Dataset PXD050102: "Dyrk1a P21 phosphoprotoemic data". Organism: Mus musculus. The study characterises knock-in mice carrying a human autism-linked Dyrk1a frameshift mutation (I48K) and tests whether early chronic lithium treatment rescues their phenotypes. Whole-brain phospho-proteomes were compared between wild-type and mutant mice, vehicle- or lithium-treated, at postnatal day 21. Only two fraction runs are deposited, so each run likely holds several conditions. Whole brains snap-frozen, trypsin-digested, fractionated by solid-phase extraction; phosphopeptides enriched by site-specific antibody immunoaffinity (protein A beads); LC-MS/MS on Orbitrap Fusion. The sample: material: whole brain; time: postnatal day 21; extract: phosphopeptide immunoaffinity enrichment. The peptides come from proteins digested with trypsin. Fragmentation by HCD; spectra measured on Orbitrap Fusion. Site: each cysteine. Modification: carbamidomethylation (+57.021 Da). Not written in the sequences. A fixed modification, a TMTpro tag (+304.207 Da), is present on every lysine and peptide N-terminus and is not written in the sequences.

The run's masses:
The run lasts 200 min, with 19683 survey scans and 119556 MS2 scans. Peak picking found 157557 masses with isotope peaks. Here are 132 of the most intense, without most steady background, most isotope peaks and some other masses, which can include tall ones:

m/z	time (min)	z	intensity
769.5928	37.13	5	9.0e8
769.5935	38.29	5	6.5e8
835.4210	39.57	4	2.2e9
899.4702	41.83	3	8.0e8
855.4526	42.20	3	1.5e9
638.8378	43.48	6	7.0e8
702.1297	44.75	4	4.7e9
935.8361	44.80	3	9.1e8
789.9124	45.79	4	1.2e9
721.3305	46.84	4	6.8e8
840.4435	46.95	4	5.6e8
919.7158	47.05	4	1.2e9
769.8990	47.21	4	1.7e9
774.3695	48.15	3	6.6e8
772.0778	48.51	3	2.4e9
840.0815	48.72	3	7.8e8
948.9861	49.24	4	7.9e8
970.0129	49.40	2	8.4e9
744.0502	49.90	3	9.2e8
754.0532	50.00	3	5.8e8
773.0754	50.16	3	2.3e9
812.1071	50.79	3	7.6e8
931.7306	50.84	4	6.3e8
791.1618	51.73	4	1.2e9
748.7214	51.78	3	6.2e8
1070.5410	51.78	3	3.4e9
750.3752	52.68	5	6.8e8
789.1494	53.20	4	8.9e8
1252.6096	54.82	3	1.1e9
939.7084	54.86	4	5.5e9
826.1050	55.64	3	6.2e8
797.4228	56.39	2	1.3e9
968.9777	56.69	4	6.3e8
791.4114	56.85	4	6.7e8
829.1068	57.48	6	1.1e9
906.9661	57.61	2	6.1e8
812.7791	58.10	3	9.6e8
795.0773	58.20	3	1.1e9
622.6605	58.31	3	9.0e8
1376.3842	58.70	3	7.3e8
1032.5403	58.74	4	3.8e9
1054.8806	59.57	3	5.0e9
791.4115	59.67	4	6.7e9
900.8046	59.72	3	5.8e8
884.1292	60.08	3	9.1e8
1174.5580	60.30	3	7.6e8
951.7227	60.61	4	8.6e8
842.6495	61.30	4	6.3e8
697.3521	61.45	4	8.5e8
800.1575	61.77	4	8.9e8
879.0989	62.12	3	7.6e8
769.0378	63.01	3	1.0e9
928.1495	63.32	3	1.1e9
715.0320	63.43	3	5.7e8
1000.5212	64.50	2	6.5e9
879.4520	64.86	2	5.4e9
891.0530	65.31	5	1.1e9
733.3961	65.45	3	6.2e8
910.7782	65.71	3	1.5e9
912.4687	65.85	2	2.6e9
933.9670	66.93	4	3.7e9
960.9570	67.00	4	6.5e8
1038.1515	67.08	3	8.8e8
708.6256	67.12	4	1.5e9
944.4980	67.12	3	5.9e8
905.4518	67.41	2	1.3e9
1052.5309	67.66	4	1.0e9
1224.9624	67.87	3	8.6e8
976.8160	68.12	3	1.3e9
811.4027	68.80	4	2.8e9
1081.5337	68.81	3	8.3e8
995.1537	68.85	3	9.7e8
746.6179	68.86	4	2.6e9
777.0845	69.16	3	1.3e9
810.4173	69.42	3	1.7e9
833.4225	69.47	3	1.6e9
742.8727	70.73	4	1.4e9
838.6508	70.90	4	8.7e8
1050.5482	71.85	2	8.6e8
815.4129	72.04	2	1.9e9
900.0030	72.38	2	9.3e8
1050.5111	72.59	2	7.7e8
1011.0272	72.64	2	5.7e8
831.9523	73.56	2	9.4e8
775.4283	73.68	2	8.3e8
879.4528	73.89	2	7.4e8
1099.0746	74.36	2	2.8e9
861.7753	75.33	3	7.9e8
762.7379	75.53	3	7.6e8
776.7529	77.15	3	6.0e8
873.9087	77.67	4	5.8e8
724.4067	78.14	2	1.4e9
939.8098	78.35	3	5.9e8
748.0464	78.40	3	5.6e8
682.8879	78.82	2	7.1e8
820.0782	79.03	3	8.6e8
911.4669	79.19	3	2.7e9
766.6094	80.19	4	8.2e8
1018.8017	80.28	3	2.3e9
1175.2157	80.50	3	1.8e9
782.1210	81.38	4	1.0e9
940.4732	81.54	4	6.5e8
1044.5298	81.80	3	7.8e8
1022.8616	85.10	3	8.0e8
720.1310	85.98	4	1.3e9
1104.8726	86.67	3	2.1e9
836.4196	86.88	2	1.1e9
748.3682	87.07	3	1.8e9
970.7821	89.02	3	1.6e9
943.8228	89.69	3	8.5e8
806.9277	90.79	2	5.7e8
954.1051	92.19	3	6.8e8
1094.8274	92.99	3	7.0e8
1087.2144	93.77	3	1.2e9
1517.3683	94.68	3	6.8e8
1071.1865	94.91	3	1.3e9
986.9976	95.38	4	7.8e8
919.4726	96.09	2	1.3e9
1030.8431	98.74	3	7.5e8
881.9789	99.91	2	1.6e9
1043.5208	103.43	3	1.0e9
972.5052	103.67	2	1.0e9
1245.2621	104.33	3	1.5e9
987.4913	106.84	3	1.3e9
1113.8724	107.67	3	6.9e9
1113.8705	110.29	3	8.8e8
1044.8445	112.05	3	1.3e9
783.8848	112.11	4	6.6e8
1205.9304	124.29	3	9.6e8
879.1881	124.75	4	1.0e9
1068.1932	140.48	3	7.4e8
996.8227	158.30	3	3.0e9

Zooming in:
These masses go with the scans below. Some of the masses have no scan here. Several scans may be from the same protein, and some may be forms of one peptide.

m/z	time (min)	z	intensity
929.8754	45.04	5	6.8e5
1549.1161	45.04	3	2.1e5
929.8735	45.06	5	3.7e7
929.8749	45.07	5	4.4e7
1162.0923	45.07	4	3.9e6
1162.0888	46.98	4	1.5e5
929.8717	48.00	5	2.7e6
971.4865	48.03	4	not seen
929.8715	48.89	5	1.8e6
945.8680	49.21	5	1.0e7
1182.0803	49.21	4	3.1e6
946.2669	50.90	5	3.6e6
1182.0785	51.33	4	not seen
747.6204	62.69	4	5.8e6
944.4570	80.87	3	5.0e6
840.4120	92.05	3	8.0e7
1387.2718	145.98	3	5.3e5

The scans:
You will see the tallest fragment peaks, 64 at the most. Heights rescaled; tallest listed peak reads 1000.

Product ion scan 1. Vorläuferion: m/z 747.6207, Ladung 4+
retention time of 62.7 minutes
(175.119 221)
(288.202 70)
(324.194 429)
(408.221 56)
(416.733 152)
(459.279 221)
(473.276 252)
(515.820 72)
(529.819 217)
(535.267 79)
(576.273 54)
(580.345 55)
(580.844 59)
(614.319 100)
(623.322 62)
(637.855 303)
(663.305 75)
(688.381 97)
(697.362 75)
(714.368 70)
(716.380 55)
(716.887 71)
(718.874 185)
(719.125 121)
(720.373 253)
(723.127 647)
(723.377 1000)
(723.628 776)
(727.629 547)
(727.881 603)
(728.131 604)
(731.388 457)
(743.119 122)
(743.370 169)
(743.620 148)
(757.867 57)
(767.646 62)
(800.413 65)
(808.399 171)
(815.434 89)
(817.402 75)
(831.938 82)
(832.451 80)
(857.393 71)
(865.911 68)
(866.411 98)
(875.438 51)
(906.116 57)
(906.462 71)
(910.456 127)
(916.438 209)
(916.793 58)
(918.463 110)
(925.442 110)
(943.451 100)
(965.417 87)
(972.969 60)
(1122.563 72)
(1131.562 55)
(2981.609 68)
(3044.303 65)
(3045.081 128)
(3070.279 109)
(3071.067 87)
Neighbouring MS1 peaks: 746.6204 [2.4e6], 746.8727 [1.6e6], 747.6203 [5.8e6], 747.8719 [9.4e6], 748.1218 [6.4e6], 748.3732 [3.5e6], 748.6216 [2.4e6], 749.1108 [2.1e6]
Putative IDs: {"RADANLLTDTGTESSPRS(ph)PVCSLR": "95%"}
Protein: Exosome complex component RRP46 (Exosc5, Q9CRA8)
Peaks accounted for: 175.119 [y1] | 288.202 [y2] | 535.267 [y4] | 731.388 [y6] | 576.273 [y9^2] | 663.305 [y11^2] | 857.393 [y15^2] | 965.417 [y17^2] | 324.194 [b3^2] | 832.451 [b5] | 416.733 [b5^2] | 473.276 [b6^2] | 529.819 [b7^2] | 580.345 [b8^2] | 637.855 [b9^2] | 688.381 [b10^2] | 716.887 [b11^2] | 831.938 [b13^2] | 697.362 [b17^3] | 714.368 [y6-NH3] | 800.413 [y7-H3PO4] | 614.319 [y11-H3PO4^2] | 757.867 [y14-H3PO4^2] | 808.399 [y15-H3PO4^2] | 865.911 [y16-H3PO4^2] | 916.438 [y17-H3PO4^2] | 972.969 [y18-H3PO4^2] | 815.434 [b5-NH3] | 408.221 [b5-NH3^2] | 910.456 [b15-NH3^2] | 723.127 [precursor-H3PO4^4] | 743.119 [precursor-H2O^4] | 743.370 [precursor-NH3^4] | 580.844 [b8^2 isotope] | 723.377 [precursor-H3PO4^4 isotope] | 723.628 [precursor-H3PO4^4 2nd isotope] | 743.620 [precursor-NH3^4 isotope] | 866.411 [y16-H3PO4^2 isotope]

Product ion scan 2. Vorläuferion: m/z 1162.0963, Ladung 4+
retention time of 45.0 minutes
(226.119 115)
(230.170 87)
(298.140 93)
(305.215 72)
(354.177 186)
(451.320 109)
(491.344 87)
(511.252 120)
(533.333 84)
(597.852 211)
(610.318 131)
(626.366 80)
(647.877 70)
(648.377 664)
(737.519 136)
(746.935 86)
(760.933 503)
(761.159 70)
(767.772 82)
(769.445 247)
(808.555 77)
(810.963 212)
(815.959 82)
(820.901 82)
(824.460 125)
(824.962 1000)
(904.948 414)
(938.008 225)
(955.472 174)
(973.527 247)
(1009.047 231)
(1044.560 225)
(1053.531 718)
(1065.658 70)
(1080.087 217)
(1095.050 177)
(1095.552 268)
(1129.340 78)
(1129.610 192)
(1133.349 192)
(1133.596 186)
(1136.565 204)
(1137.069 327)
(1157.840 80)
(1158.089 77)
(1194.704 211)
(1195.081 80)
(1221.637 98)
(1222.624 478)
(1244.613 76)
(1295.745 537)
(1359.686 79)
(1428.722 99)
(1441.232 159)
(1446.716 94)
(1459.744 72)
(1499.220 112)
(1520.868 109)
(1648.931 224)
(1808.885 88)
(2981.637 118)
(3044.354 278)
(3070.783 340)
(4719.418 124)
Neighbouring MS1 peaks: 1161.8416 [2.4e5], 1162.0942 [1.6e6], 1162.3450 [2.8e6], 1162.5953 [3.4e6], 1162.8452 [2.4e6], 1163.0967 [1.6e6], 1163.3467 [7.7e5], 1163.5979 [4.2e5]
Putative IDs: {"KAQEETPQQPEAAAAVTT(ph)PVTPAGHSHPETNSNEK": "98%"}
Protein: Erythrocyte membrane protein band 4.1 like 1 (Epb41l1, E9PV14)
Peaks accounted for: 451.320 [y1] | 1222.624 [y8] | 1359.686 [y9] | 1446.716 [y10] | 820.901 [y12^2] | 1808.885 [y14] | 904.948 [y14^2] | 955.472 [y15^2] | 1053.531 [y17^2] | 1499.220 [y26^2] | 737.519 [b1] | 808.555 [b2] | 1065.658 [b4] | 533.333 [b4^2] | 1194.704 [b5] | 597.852 [b5^2] | 1295.745 [b6] | 648.377 [b6^2] | 1520.868 [b8] | 760.933 [b8^2] | 1648.931 [b9] | 824.962 [b9^2] | 938.008 [b11^2] | 973.527 [b12^2] | 1009.047 [b13^2] | 1044.560 [b14^2] | 1080.087 [b15^2] | 1129.610 [b16^2] | 1095.050 [y18-H3PO4^2] | 815.959 [b9-H2O^2] | 1157.840 [precursor-NH3^4] | 226.119 [PQ internal] | 298.140 [PEA internal] | 354.177 [PQQ internal] | 511.252 [PEAAAA internal] | 305.215 [cleaved tag] | 1095.552 [y18-H3PO4^2 isotope] | 1158.089 [precursor-NH3^4 isotope]

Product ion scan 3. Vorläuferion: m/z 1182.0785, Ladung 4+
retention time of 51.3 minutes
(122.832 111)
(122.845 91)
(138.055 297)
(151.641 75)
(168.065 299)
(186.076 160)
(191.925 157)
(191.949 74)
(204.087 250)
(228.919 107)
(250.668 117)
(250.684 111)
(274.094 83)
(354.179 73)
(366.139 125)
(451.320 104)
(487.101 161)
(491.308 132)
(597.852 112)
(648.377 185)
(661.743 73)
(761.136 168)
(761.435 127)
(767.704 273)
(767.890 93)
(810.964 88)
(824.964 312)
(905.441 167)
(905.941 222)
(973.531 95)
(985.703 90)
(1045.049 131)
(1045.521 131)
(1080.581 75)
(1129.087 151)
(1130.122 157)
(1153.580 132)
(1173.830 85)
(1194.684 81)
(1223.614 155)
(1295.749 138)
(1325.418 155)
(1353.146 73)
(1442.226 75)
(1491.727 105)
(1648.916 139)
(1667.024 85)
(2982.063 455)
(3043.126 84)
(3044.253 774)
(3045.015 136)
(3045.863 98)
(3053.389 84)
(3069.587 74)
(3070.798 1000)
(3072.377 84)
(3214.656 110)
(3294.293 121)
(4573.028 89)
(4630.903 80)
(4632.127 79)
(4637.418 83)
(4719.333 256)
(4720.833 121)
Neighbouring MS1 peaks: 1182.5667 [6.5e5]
Putative IDs: {"KAQEETPQQPEAAAAVTT(ph)PVTPAGHS(ph)HPETNSNEK": "10%", "KAQEETPQQPEAAAAVTT(ph)PVT(ph)PAGHSHPETNSNEK": "10%", "KAQEETPQQPEAAAAVTTPVT(ph)PAGHS(ph)HPETNSNEK": "10%", "KAQEETPQQPEAAAAVTTPVTPAGHSHPET(ph)NS(ph)NEK": "5%"}
Protein: Erythrocyte membrane protein band 4.1 like 1 (Epb41l1, E9PV14), if the peptide is right
Fragments explained for the first candidate: 451.320 [y1] | 1194.684 [b5] | 597.852 [b5^2] | 1295.749 [b6] | 648.377 [b6^2] | 1648.916 [b9] | 824.964 [b9^2] | 973.531 [b12^2]

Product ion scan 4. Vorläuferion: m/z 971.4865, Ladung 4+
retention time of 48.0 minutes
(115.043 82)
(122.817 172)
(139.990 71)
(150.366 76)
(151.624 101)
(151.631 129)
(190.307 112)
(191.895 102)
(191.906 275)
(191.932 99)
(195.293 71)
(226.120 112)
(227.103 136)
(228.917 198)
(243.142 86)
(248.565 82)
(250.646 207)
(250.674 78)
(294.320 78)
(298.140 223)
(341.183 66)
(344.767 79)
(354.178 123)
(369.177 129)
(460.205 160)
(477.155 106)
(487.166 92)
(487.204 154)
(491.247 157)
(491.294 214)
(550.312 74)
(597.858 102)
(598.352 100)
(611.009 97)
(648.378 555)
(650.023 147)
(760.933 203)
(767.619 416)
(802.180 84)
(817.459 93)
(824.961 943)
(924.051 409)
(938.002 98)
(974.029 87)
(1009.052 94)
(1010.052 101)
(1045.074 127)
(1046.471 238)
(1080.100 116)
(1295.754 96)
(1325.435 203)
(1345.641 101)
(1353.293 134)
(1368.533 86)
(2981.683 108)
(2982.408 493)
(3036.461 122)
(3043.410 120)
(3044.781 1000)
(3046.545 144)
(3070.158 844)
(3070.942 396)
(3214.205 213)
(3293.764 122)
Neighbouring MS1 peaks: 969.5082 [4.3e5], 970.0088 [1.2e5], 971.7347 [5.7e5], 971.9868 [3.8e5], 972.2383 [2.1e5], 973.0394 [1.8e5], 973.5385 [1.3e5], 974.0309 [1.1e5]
Relative to scan 2, the neutral mass is about 762.44 Da lighter. Shared peaks include that scan's b5^2, b6, b6^2, b8^2, b9^2, b11^2, b13^2 and b15^2.
Putative IDs: {"KAQEETPQQPEAAAAVTTPVT(ph)PAGHSHPETN": "55%", "KAQEETPQQPEAAAAVTT(ph)PVTPAGHSHPETN": "20%", "KAQEETPQQPEAAAAVT(ph)TPVTPAGHSHPETN": "5%"}
Protein: Erythrocyte membrane protein band 4.1 like 1 (Epb41l1, E9PV14)
Fragments explained for the first candidate: 460.205 [y4] | 1046.471 [y10] | 597.858 [b5^2] | 1295.754 [b6] | 648.378 [b6^2] | 760.933 [b8^2] | 824.961 [b9^2] | 938.002 [b11^2] | 1009.052 [b13^2] | 1080.100 [b15^2] | 226.120 [PAG internal] | 298.140 [PEA internal] | 354.178 [PQQ internal] | 369.177 [PEAA internal]

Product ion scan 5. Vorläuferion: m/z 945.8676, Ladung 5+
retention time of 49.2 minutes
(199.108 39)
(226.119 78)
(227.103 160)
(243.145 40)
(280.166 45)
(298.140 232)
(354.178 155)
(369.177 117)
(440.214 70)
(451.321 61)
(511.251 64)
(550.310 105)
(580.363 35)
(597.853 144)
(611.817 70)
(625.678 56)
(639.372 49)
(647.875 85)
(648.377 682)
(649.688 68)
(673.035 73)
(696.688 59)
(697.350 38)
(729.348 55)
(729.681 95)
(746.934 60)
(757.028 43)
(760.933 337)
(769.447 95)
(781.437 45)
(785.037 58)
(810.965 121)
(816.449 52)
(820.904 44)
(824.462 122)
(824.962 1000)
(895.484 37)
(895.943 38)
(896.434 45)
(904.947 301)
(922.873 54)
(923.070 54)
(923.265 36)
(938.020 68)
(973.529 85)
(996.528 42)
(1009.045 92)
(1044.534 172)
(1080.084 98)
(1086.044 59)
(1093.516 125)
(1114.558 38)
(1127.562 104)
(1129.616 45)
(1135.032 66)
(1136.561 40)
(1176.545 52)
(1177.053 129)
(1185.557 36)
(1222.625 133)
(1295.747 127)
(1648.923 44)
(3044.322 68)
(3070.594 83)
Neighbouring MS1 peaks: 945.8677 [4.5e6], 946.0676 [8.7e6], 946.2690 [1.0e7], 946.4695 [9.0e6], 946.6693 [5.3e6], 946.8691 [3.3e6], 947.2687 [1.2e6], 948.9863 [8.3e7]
Against scan 2, the neutral mass is about 79.95 Da heavier. Recurring here: that scan's b12^2, b13^2, b15^2, b16^2, y1, y8, y12^2 and y14^2. Moved by the same mass, divided by the ion's charge: scan 2's y17^2 to 1093.516.
Putative IDs: {"KAQEETPQQPEAAAAVTT(ph)PVT(ph)PAGHSHPETNSNEK": "95%"}
Protein: Erythrocyte membrane protein band 4.1 like 1 (Epb41l1, E9PV14)
Peaks accounted for: 451.321 [y1] | 580.363 [y2] | 781.437 [y4] | 895.484 [y5] | 996.528 [y6] | 1222.625 [y8] | 611.817 [y8^2] | 820.904 [y12^2] | 904.947 [y14^2] | 1093.516 [y17^2] | 729.348 [y17^3] | 597.853 [b5^2] | 1295.747 [b6] | 648.377 [b6^2] | 760.933 [b8^2] | 1648.923 [b9] | 824.962 [b9^2] | 973.529 [b12^2] | 1009.045 [b13^2] | 1080.084 [b15^2] | 1129.616 [b16^2] | 895.943 [y14-H2O^2] | 896.434 [y14-NH3^2] | 1044.534 [y17-H3PO4^2] | 1135.032 [y18-H3PO4^2] | 1185.557 [y19-H3PO4^2] | 639.372 [b6-H2O^2] | 816.449 [b9-NH3^2] | 199.108 [TP internal] | 226.119 [PQ internal] | 227.103 [PE internal] | 298.140 [PEA internal] | 354.178 [PQQ internal] | 369.177 [PEAA internal] | 440.214 [PEAAA internal] | 511.251 [PEAAAA internal] | 729.681 [y17^3 isotope]

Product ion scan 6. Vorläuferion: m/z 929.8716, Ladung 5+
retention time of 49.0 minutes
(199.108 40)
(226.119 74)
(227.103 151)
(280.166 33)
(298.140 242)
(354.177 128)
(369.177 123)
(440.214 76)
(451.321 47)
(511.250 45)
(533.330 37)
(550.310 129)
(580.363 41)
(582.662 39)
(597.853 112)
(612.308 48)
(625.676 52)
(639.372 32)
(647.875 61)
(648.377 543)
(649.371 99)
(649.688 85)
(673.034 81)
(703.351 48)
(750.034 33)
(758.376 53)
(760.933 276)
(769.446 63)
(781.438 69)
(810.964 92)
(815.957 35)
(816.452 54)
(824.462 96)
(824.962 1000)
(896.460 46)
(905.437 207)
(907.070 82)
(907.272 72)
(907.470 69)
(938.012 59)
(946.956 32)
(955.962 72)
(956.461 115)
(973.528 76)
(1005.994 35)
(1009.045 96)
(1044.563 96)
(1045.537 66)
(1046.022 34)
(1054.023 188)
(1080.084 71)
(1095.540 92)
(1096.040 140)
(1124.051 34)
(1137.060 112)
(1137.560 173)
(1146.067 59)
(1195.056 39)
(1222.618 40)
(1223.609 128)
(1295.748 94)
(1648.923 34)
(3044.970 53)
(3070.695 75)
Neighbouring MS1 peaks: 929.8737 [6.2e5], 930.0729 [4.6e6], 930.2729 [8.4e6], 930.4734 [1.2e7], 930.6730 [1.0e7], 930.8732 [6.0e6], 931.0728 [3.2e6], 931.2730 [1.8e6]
Putative IDs: {"KAQEETPQQPEAAAAVTTPVTPAGHS(ph)HPETNSNEK": "25%", "KAQEETPQQPEAAAAVTT(ph)PVTPAGHSHPETNSNEK": "25%", "KAQEETPQQPEAAAAVTTPVT(ph)PAGHSHPETNSNEK": "25%", "KAQEETPQQPEAAAAVT(ph)TPVTPAGHSHPETNSNEK": "5%"}
Protein: Erythrocyte membrane protein band 4.1 like 1 (Epb41l1, E9PV14)
Fragments explained for the first candidate: 451.321 [y1] | 580.363 [y2] | 781.438 [y4] | 1222.618 [y8] | 533.330 [b4^2] | 597.853 [b5^2] | 1295.748 [b6] | 648.377 [b6^2] | 760.933 [b8^2] | 1648.923 [b9] | 824.962 [b9^2] | 938.012 [b11^2] | 973.528 [b12^2] | 1009.045 [b13^2] | 1044.563 [b14^2] | 1080.084 [b15^2] | 639.372 [b6-H2O^2] | 815.957 [b9-H2O^2] | 816.452 [b9-NH3^2] | 199.108 [TP internal] | 226.119 [PQ internal] | 227.103 [PE internal] | 298.140 [PEA internal] | 354.177 [PQQ internal] | 369.177 [PEAA internal] | 440.214 [PEAAA internal] | 511.250 [PEAAAA internal]

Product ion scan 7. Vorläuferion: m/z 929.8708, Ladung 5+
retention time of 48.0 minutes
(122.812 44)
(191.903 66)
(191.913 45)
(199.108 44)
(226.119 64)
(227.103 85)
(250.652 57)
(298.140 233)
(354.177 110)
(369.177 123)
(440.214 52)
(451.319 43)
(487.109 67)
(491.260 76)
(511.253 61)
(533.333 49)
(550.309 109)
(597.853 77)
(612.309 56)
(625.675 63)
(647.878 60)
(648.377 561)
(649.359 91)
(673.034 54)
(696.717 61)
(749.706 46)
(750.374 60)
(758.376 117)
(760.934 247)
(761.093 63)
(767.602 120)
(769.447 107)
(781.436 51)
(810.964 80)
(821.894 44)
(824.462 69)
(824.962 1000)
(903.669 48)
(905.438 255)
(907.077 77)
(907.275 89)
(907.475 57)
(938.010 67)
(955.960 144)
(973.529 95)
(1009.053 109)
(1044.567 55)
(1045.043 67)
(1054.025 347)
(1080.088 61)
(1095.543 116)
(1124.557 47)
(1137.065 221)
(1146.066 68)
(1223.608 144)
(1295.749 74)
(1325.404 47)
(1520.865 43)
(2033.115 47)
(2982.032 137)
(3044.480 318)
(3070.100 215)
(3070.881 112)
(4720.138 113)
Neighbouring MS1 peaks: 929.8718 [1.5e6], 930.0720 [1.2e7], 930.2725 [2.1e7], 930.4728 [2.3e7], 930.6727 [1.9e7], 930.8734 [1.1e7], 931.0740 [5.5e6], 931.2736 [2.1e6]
Putative IDs: {"KAQEETPQQPEAAAAVTT(ph)PVTPAGHSHPETNSNEK": "25%", "KAQEETPQQPEAAAAVTTPVTPAGHS(ph)HPETNSNEK": "25%", "KAQEETPQQPEAAAAVTTPVT(ph)PAGHSHPETNSNEK": "20%", "KAQEETPQQPEAAAAVTTPVTPAGHSHPET(ph)NSNEK": "10%"}
Protein: Erythrocyte membrane protein band 4.1 like 1 (Epb41l1, E9PV14), if the peptide is right
Fragments explained for the first candidate: 451.319 [y1] | 781.436 [y4] | 533.333 [b4^2] | 597.853 [b5^2] | 1295.749 [b6] | 648.377 [b6^2] | 1520.865 [b8] | 760.934 [b8^2] | 824.962 [b9^2] | 938.010 [b11^2] | 973.529 [b12^2] | 1009.053 [b13^2] | 1044.567 [b14^2] | 1080.088 [b15^2] | 226.119 [PAG internal] | 298.140 [PEA internal] | 354.177 [PQQ internal] | 369.177 [PEAA internal] | 440.214 [PEAAA internal] | 511.253 [PEAAAA internal]

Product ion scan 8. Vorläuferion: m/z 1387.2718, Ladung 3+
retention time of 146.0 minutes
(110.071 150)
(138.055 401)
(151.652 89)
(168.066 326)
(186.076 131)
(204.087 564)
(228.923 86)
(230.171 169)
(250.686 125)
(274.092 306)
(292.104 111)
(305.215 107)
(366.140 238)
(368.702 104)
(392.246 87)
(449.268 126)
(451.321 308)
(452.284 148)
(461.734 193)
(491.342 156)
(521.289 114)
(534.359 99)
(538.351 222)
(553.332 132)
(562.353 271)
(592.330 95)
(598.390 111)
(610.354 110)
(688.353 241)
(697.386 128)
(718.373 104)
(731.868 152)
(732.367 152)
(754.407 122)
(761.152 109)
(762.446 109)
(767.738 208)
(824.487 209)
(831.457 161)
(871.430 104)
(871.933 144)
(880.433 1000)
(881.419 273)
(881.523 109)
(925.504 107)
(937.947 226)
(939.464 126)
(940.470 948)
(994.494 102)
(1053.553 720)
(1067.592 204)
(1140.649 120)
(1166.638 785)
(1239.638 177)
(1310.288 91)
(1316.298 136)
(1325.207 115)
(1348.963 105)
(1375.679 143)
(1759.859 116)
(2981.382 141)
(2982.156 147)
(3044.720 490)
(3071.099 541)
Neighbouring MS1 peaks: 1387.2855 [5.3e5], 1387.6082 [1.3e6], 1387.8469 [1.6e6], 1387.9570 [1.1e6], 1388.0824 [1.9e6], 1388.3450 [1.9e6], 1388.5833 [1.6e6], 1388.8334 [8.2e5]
Putative IDs: {"SEAGS(ph)IS(ph)SLDSATTQSDQDYHYLGDWGPEFK": "15%", "SEAGS(ph)ISS(ph)LDSATTQSDQDYHYLGDWGPEFK": "15%", "SEAGS(ph)ISSLDS(ph)ATTQSDQDYHYLGDWGPEFK": "10%", "SEAGS(ph)ISSLDSATTQS(ph)DQDYHYLGDWGPEFK": "5%"}
Protein: Cadherin 18 (Cdh18, E9Q9Q6), if the peptide is right
Fragments explained for the first candidate: 451.321 [y1] | 598.390 [y2] | 824.487 [y4] | 1067.592 [y6] | 1239.638 [y8] | 392.246 [b1] | 521.289 [b2] | 592.330 [b3] | 718.373 [b5-H3PO4] | 831.457 [b6-H3PO4] | 110.071 [imm. H] | 305.215 [cleaved tag]

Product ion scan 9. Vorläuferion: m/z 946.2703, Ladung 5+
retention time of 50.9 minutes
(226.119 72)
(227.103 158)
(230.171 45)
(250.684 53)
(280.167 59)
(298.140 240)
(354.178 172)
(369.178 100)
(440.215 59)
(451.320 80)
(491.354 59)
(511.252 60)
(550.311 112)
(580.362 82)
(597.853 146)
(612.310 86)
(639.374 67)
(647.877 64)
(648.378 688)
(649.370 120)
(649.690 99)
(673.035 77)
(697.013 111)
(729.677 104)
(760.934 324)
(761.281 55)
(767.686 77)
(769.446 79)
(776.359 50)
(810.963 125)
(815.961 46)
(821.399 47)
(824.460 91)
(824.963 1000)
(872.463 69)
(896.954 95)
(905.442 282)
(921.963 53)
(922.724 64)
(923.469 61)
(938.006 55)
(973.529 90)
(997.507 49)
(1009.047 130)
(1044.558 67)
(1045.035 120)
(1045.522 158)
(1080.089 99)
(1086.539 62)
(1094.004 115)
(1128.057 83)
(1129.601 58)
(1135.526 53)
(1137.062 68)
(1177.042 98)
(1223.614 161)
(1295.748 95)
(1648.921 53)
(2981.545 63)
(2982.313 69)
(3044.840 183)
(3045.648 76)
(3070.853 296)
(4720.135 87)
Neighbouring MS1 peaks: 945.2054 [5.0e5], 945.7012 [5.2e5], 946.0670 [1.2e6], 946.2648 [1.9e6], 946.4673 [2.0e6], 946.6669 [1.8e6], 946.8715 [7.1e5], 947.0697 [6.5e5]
Putative IDs: {"KAQEETPQQPEAAAAVT(ph)T(ph)PVTPAGHSHPETN(deam)SNEK with an M+1 precursor": "50%", "KAQEETPQQPEAAAAVT(ph)T(ph)PVTPAGHSHPETNSN(deam)EK with an M+1 precursor": "40%"}
Protein: Erythrocyte membrane protein band 4.1 like 1 (Epb41l1, E9PV14)
Fragments explained for the first candidate: 451.320 [y1] | 580.362 [y2] | 997.507 [y6] | 1223.614 [y8] | 612.310 [y8^2] | 821.399 [y12^2] | 905.442 [y14^2] | 597.853 [b5^2] | 1295.748 [b6] | 648.378 [b6^2] | 760.934 [b8^2] | 1648.921 [b9] | 824.963 [b9^2] | 938.006 [b11^2] | 973.529 [b12^2] | 1009.047 [b13^2] | 1044.558 [b14^2] | 1080.089 [b15^2] | 1045.522 [y17-NH3^2] | 1135.526 [y18-H2O^2] | 639.374 [b6-H2O^2] | 815.961 [b9-H2O^2] | 226.119 [PQ internal] | 227.103 [PE internal] | 298.140 [PEA internal] | 354.178 [PQQ internal] | 369.178 [PEAA internal] | 440.215 [PEAAA internal] | 511.252 [PEAAAA internal]

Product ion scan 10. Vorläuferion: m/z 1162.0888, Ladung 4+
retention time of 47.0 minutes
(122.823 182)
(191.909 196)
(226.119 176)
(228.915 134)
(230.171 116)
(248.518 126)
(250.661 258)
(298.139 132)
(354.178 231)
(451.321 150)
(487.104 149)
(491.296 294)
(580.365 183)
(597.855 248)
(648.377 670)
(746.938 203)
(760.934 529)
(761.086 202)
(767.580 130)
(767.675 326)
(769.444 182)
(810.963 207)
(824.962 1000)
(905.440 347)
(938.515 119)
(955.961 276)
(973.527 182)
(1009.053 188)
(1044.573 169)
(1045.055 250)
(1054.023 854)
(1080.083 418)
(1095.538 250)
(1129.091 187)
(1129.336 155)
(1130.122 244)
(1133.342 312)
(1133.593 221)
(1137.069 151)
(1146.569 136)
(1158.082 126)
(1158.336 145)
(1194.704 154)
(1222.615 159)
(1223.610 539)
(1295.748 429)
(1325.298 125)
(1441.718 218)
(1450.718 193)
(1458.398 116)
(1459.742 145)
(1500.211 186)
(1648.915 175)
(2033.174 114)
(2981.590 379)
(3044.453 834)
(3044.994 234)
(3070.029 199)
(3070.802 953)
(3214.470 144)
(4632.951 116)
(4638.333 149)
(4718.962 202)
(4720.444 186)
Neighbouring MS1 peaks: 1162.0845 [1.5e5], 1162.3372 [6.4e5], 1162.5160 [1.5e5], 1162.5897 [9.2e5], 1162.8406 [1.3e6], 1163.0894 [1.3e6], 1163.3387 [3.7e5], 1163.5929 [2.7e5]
Putative IDs: {"KAQEETPQQPEAAAAVTTPVTPAGHS(ph)HPETNSNEK": "35%", "KAQEETPQQPEAAAAVTT(ph)PVTPAGHSHPETNSNEK": "25%", "KAQEETPQQPEAAAAVTTPVT(ph)PAGHSHPETNSNEK": "20%", "KAQEETPQQPEAAAAVT(ph)TPVTPAGHSHPETNSNEK": "5%"}
Protein: Erythrocyte membrane protein band 4.1 like 1 (Epb41l1, E9PV14)
Fragments explained for the first candidate: 451.321 [y1] | 580.365 [y2] | 1222.615 [y8] | 1194.704 [b5] | 597.855 [b5^2] | 1295.748 [b6] | 648.377 [b6^2] | 760.934 [b8^2] | 1648.915 [b9] | 824.962 [b9^2] | 973.527 [b12^2] | 1009.053 [b13^2] | 1044.573 [b14^2] | 1080.083 [b15^2] | 226.119 [PAG internal] | 298.139 [PEA internal] | 354.178 [PQQ internal]

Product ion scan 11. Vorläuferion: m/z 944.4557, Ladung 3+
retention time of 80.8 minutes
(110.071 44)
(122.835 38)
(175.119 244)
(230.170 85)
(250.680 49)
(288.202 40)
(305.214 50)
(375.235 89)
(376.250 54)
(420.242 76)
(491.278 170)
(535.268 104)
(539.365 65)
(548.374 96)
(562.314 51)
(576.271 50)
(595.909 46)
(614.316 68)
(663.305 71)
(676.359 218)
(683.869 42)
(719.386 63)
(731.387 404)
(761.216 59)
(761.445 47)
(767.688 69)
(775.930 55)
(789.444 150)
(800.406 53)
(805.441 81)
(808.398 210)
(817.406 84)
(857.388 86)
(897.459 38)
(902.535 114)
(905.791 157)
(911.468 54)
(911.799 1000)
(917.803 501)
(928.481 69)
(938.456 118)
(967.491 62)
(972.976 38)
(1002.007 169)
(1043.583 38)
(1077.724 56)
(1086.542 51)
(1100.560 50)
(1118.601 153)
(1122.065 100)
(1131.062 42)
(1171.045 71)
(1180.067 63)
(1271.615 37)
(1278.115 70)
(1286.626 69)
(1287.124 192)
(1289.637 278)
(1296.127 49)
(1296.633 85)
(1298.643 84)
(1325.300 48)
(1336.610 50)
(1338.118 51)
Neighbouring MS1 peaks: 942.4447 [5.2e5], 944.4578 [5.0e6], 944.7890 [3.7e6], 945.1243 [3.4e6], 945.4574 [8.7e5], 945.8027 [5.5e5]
Compared with scan 1, this peptide measures about 156.11 Da lighter. Shared peaks include scan 1's y1, y2, y4, y6, y9^2, y11^2 and y15^2.
Putative IDs: {"ADANLLTDTGTESSPRS(ph)PVCSLR": "98%"}
Protein: Exosome complex component RRP46 (Exosc5, Q9CRA8)
Peaks accounted for: 175.119 [y1] | 288.202 [y2] | 375.235 [y3] | 535.268 [y4] | 731.387 [y6] | 576.271 [y9^2] | 663.305 [y11^2] | 857.388 [y15^2] | 1171.045 [y21^2] | 376.250 [b1] | 491.278 [b2] | 562.314 [b3] | 676.359 [b4] | 789.444 [b5] | 902.535 [b6] | 1118.601 [b8] | 967.491 [b16^2] | 800.406 [y7-H3PO4] | 614.316 [y11-H3PO4^2] | 808.398 [y15-H3PO4^2] | 972.976 [y18-H3PO4^2] | 1086.542 [y20-H3PO4^2] | 1122.065 [y21-H3PO4^2] | 1002.007 [b17-H3PO4^2] | 1180.067 [b20-H3PO4^2] | 761.445 [a5] | 911.799 [precursor-H3PO4^3] | 938.456 [precursor-H2O^3] | 305.214 [cleaved tag]

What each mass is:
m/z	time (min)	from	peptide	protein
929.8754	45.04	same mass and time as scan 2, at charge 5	KAQEETPQQPEAAAAVTT(ph)PVTPAGHSHPETNSNEK	Epb41l1
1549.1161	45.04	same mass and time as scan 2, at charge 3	KAQEETPQQPEAAAAVTT(ph)PVTPAGHSHPETNSNEK	Epb41l1
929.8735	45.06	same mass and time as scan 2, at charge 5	KAQEETPQQPEAAAAVTT(ph)PVTPAGHSHPETNSNEK	Epb41l1
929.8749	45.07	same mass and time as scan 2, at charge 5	KAQEETPQQPEAAAAVTT(ph)PVTPAGHSHPETNSNEK	Epb41l1
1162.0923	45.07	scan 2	KAQEETPQQPEAAAAVTT(ph)PVTPAGHSHPETNSNEK	Epb41l1
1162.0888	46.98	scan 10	KAQEETPQQPEAAAAVTTPVTPAGHS(ph)HPETNSNEK (site uncertain)	Epb41l1
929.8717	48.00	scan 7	KAQEETPQQPEAAAAVTT(ph)PVTPAGHSHPETNSNEK (only a guess)	Epb41l1, if the peptide is right
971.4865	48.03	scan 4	KAQEETPQQPEAAAAVTTPVT(ph)PAGHSHPETN (site uncertain)	Epb41l1
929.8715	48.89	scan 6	KAQEETPQQPEAAAAVTTPVTPAGHS(ph)HPETNSNEK (site uncertain)	Epb41l1
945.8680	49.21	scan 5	KAQEETPQQPEAAAAVTT(ph)PVT(ph)PAGHSHPETNSNEK	Epb41l1
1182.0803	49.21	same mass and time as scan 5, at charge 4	KAQEETPQQPEAAAAVTT(ph)PVT(ph)PAGHSHPETNSNEK	Epb41l1
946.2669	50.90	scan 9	KAQEETPQQPEAAAAVT(ph)T(ph)PVTPAGHSHPETN(deam)SNEK with an M+1 precursor (uncertain)	Epb41l1
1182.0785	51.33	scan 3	KAQEETPQQPEAAAAVTT(ph)PVTPAGHS(ph)HPETNSNEK (only a guess)	Epb41l1, if the peptide is right
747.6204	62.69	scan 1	RADANLLTDTGTESSPRS(ph)PVCSLR	Exosc5
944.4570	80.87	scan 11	ADANLLTDTGTESSPRS(ph)PVCSLR	Exosc5
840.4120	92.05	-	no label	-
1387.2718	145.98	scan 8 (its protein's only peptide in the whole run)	SEAGS(ph)IS(ph)SLDSATTQSDQDYHYLGDWGPEFK (only a guess)	Cdh18, if the peptide is right (rests on one peptide)

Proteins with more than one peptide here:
- Scans 1 and 11: 2 peptides of Exosome complex component RRP46 (Exosc5, Q9CRA8). These scans cover residues 6-29 of its 235 residues.
- Scans 2, 4, 5, 6, 9 and 10: 2 peptides of Erythrocyte membrane protein band 4.1 like 1 (Epb41l1, E9PV14). These scans cover residues 13-47 of its 1556 residues. Scans 3 and 7 may belong here too.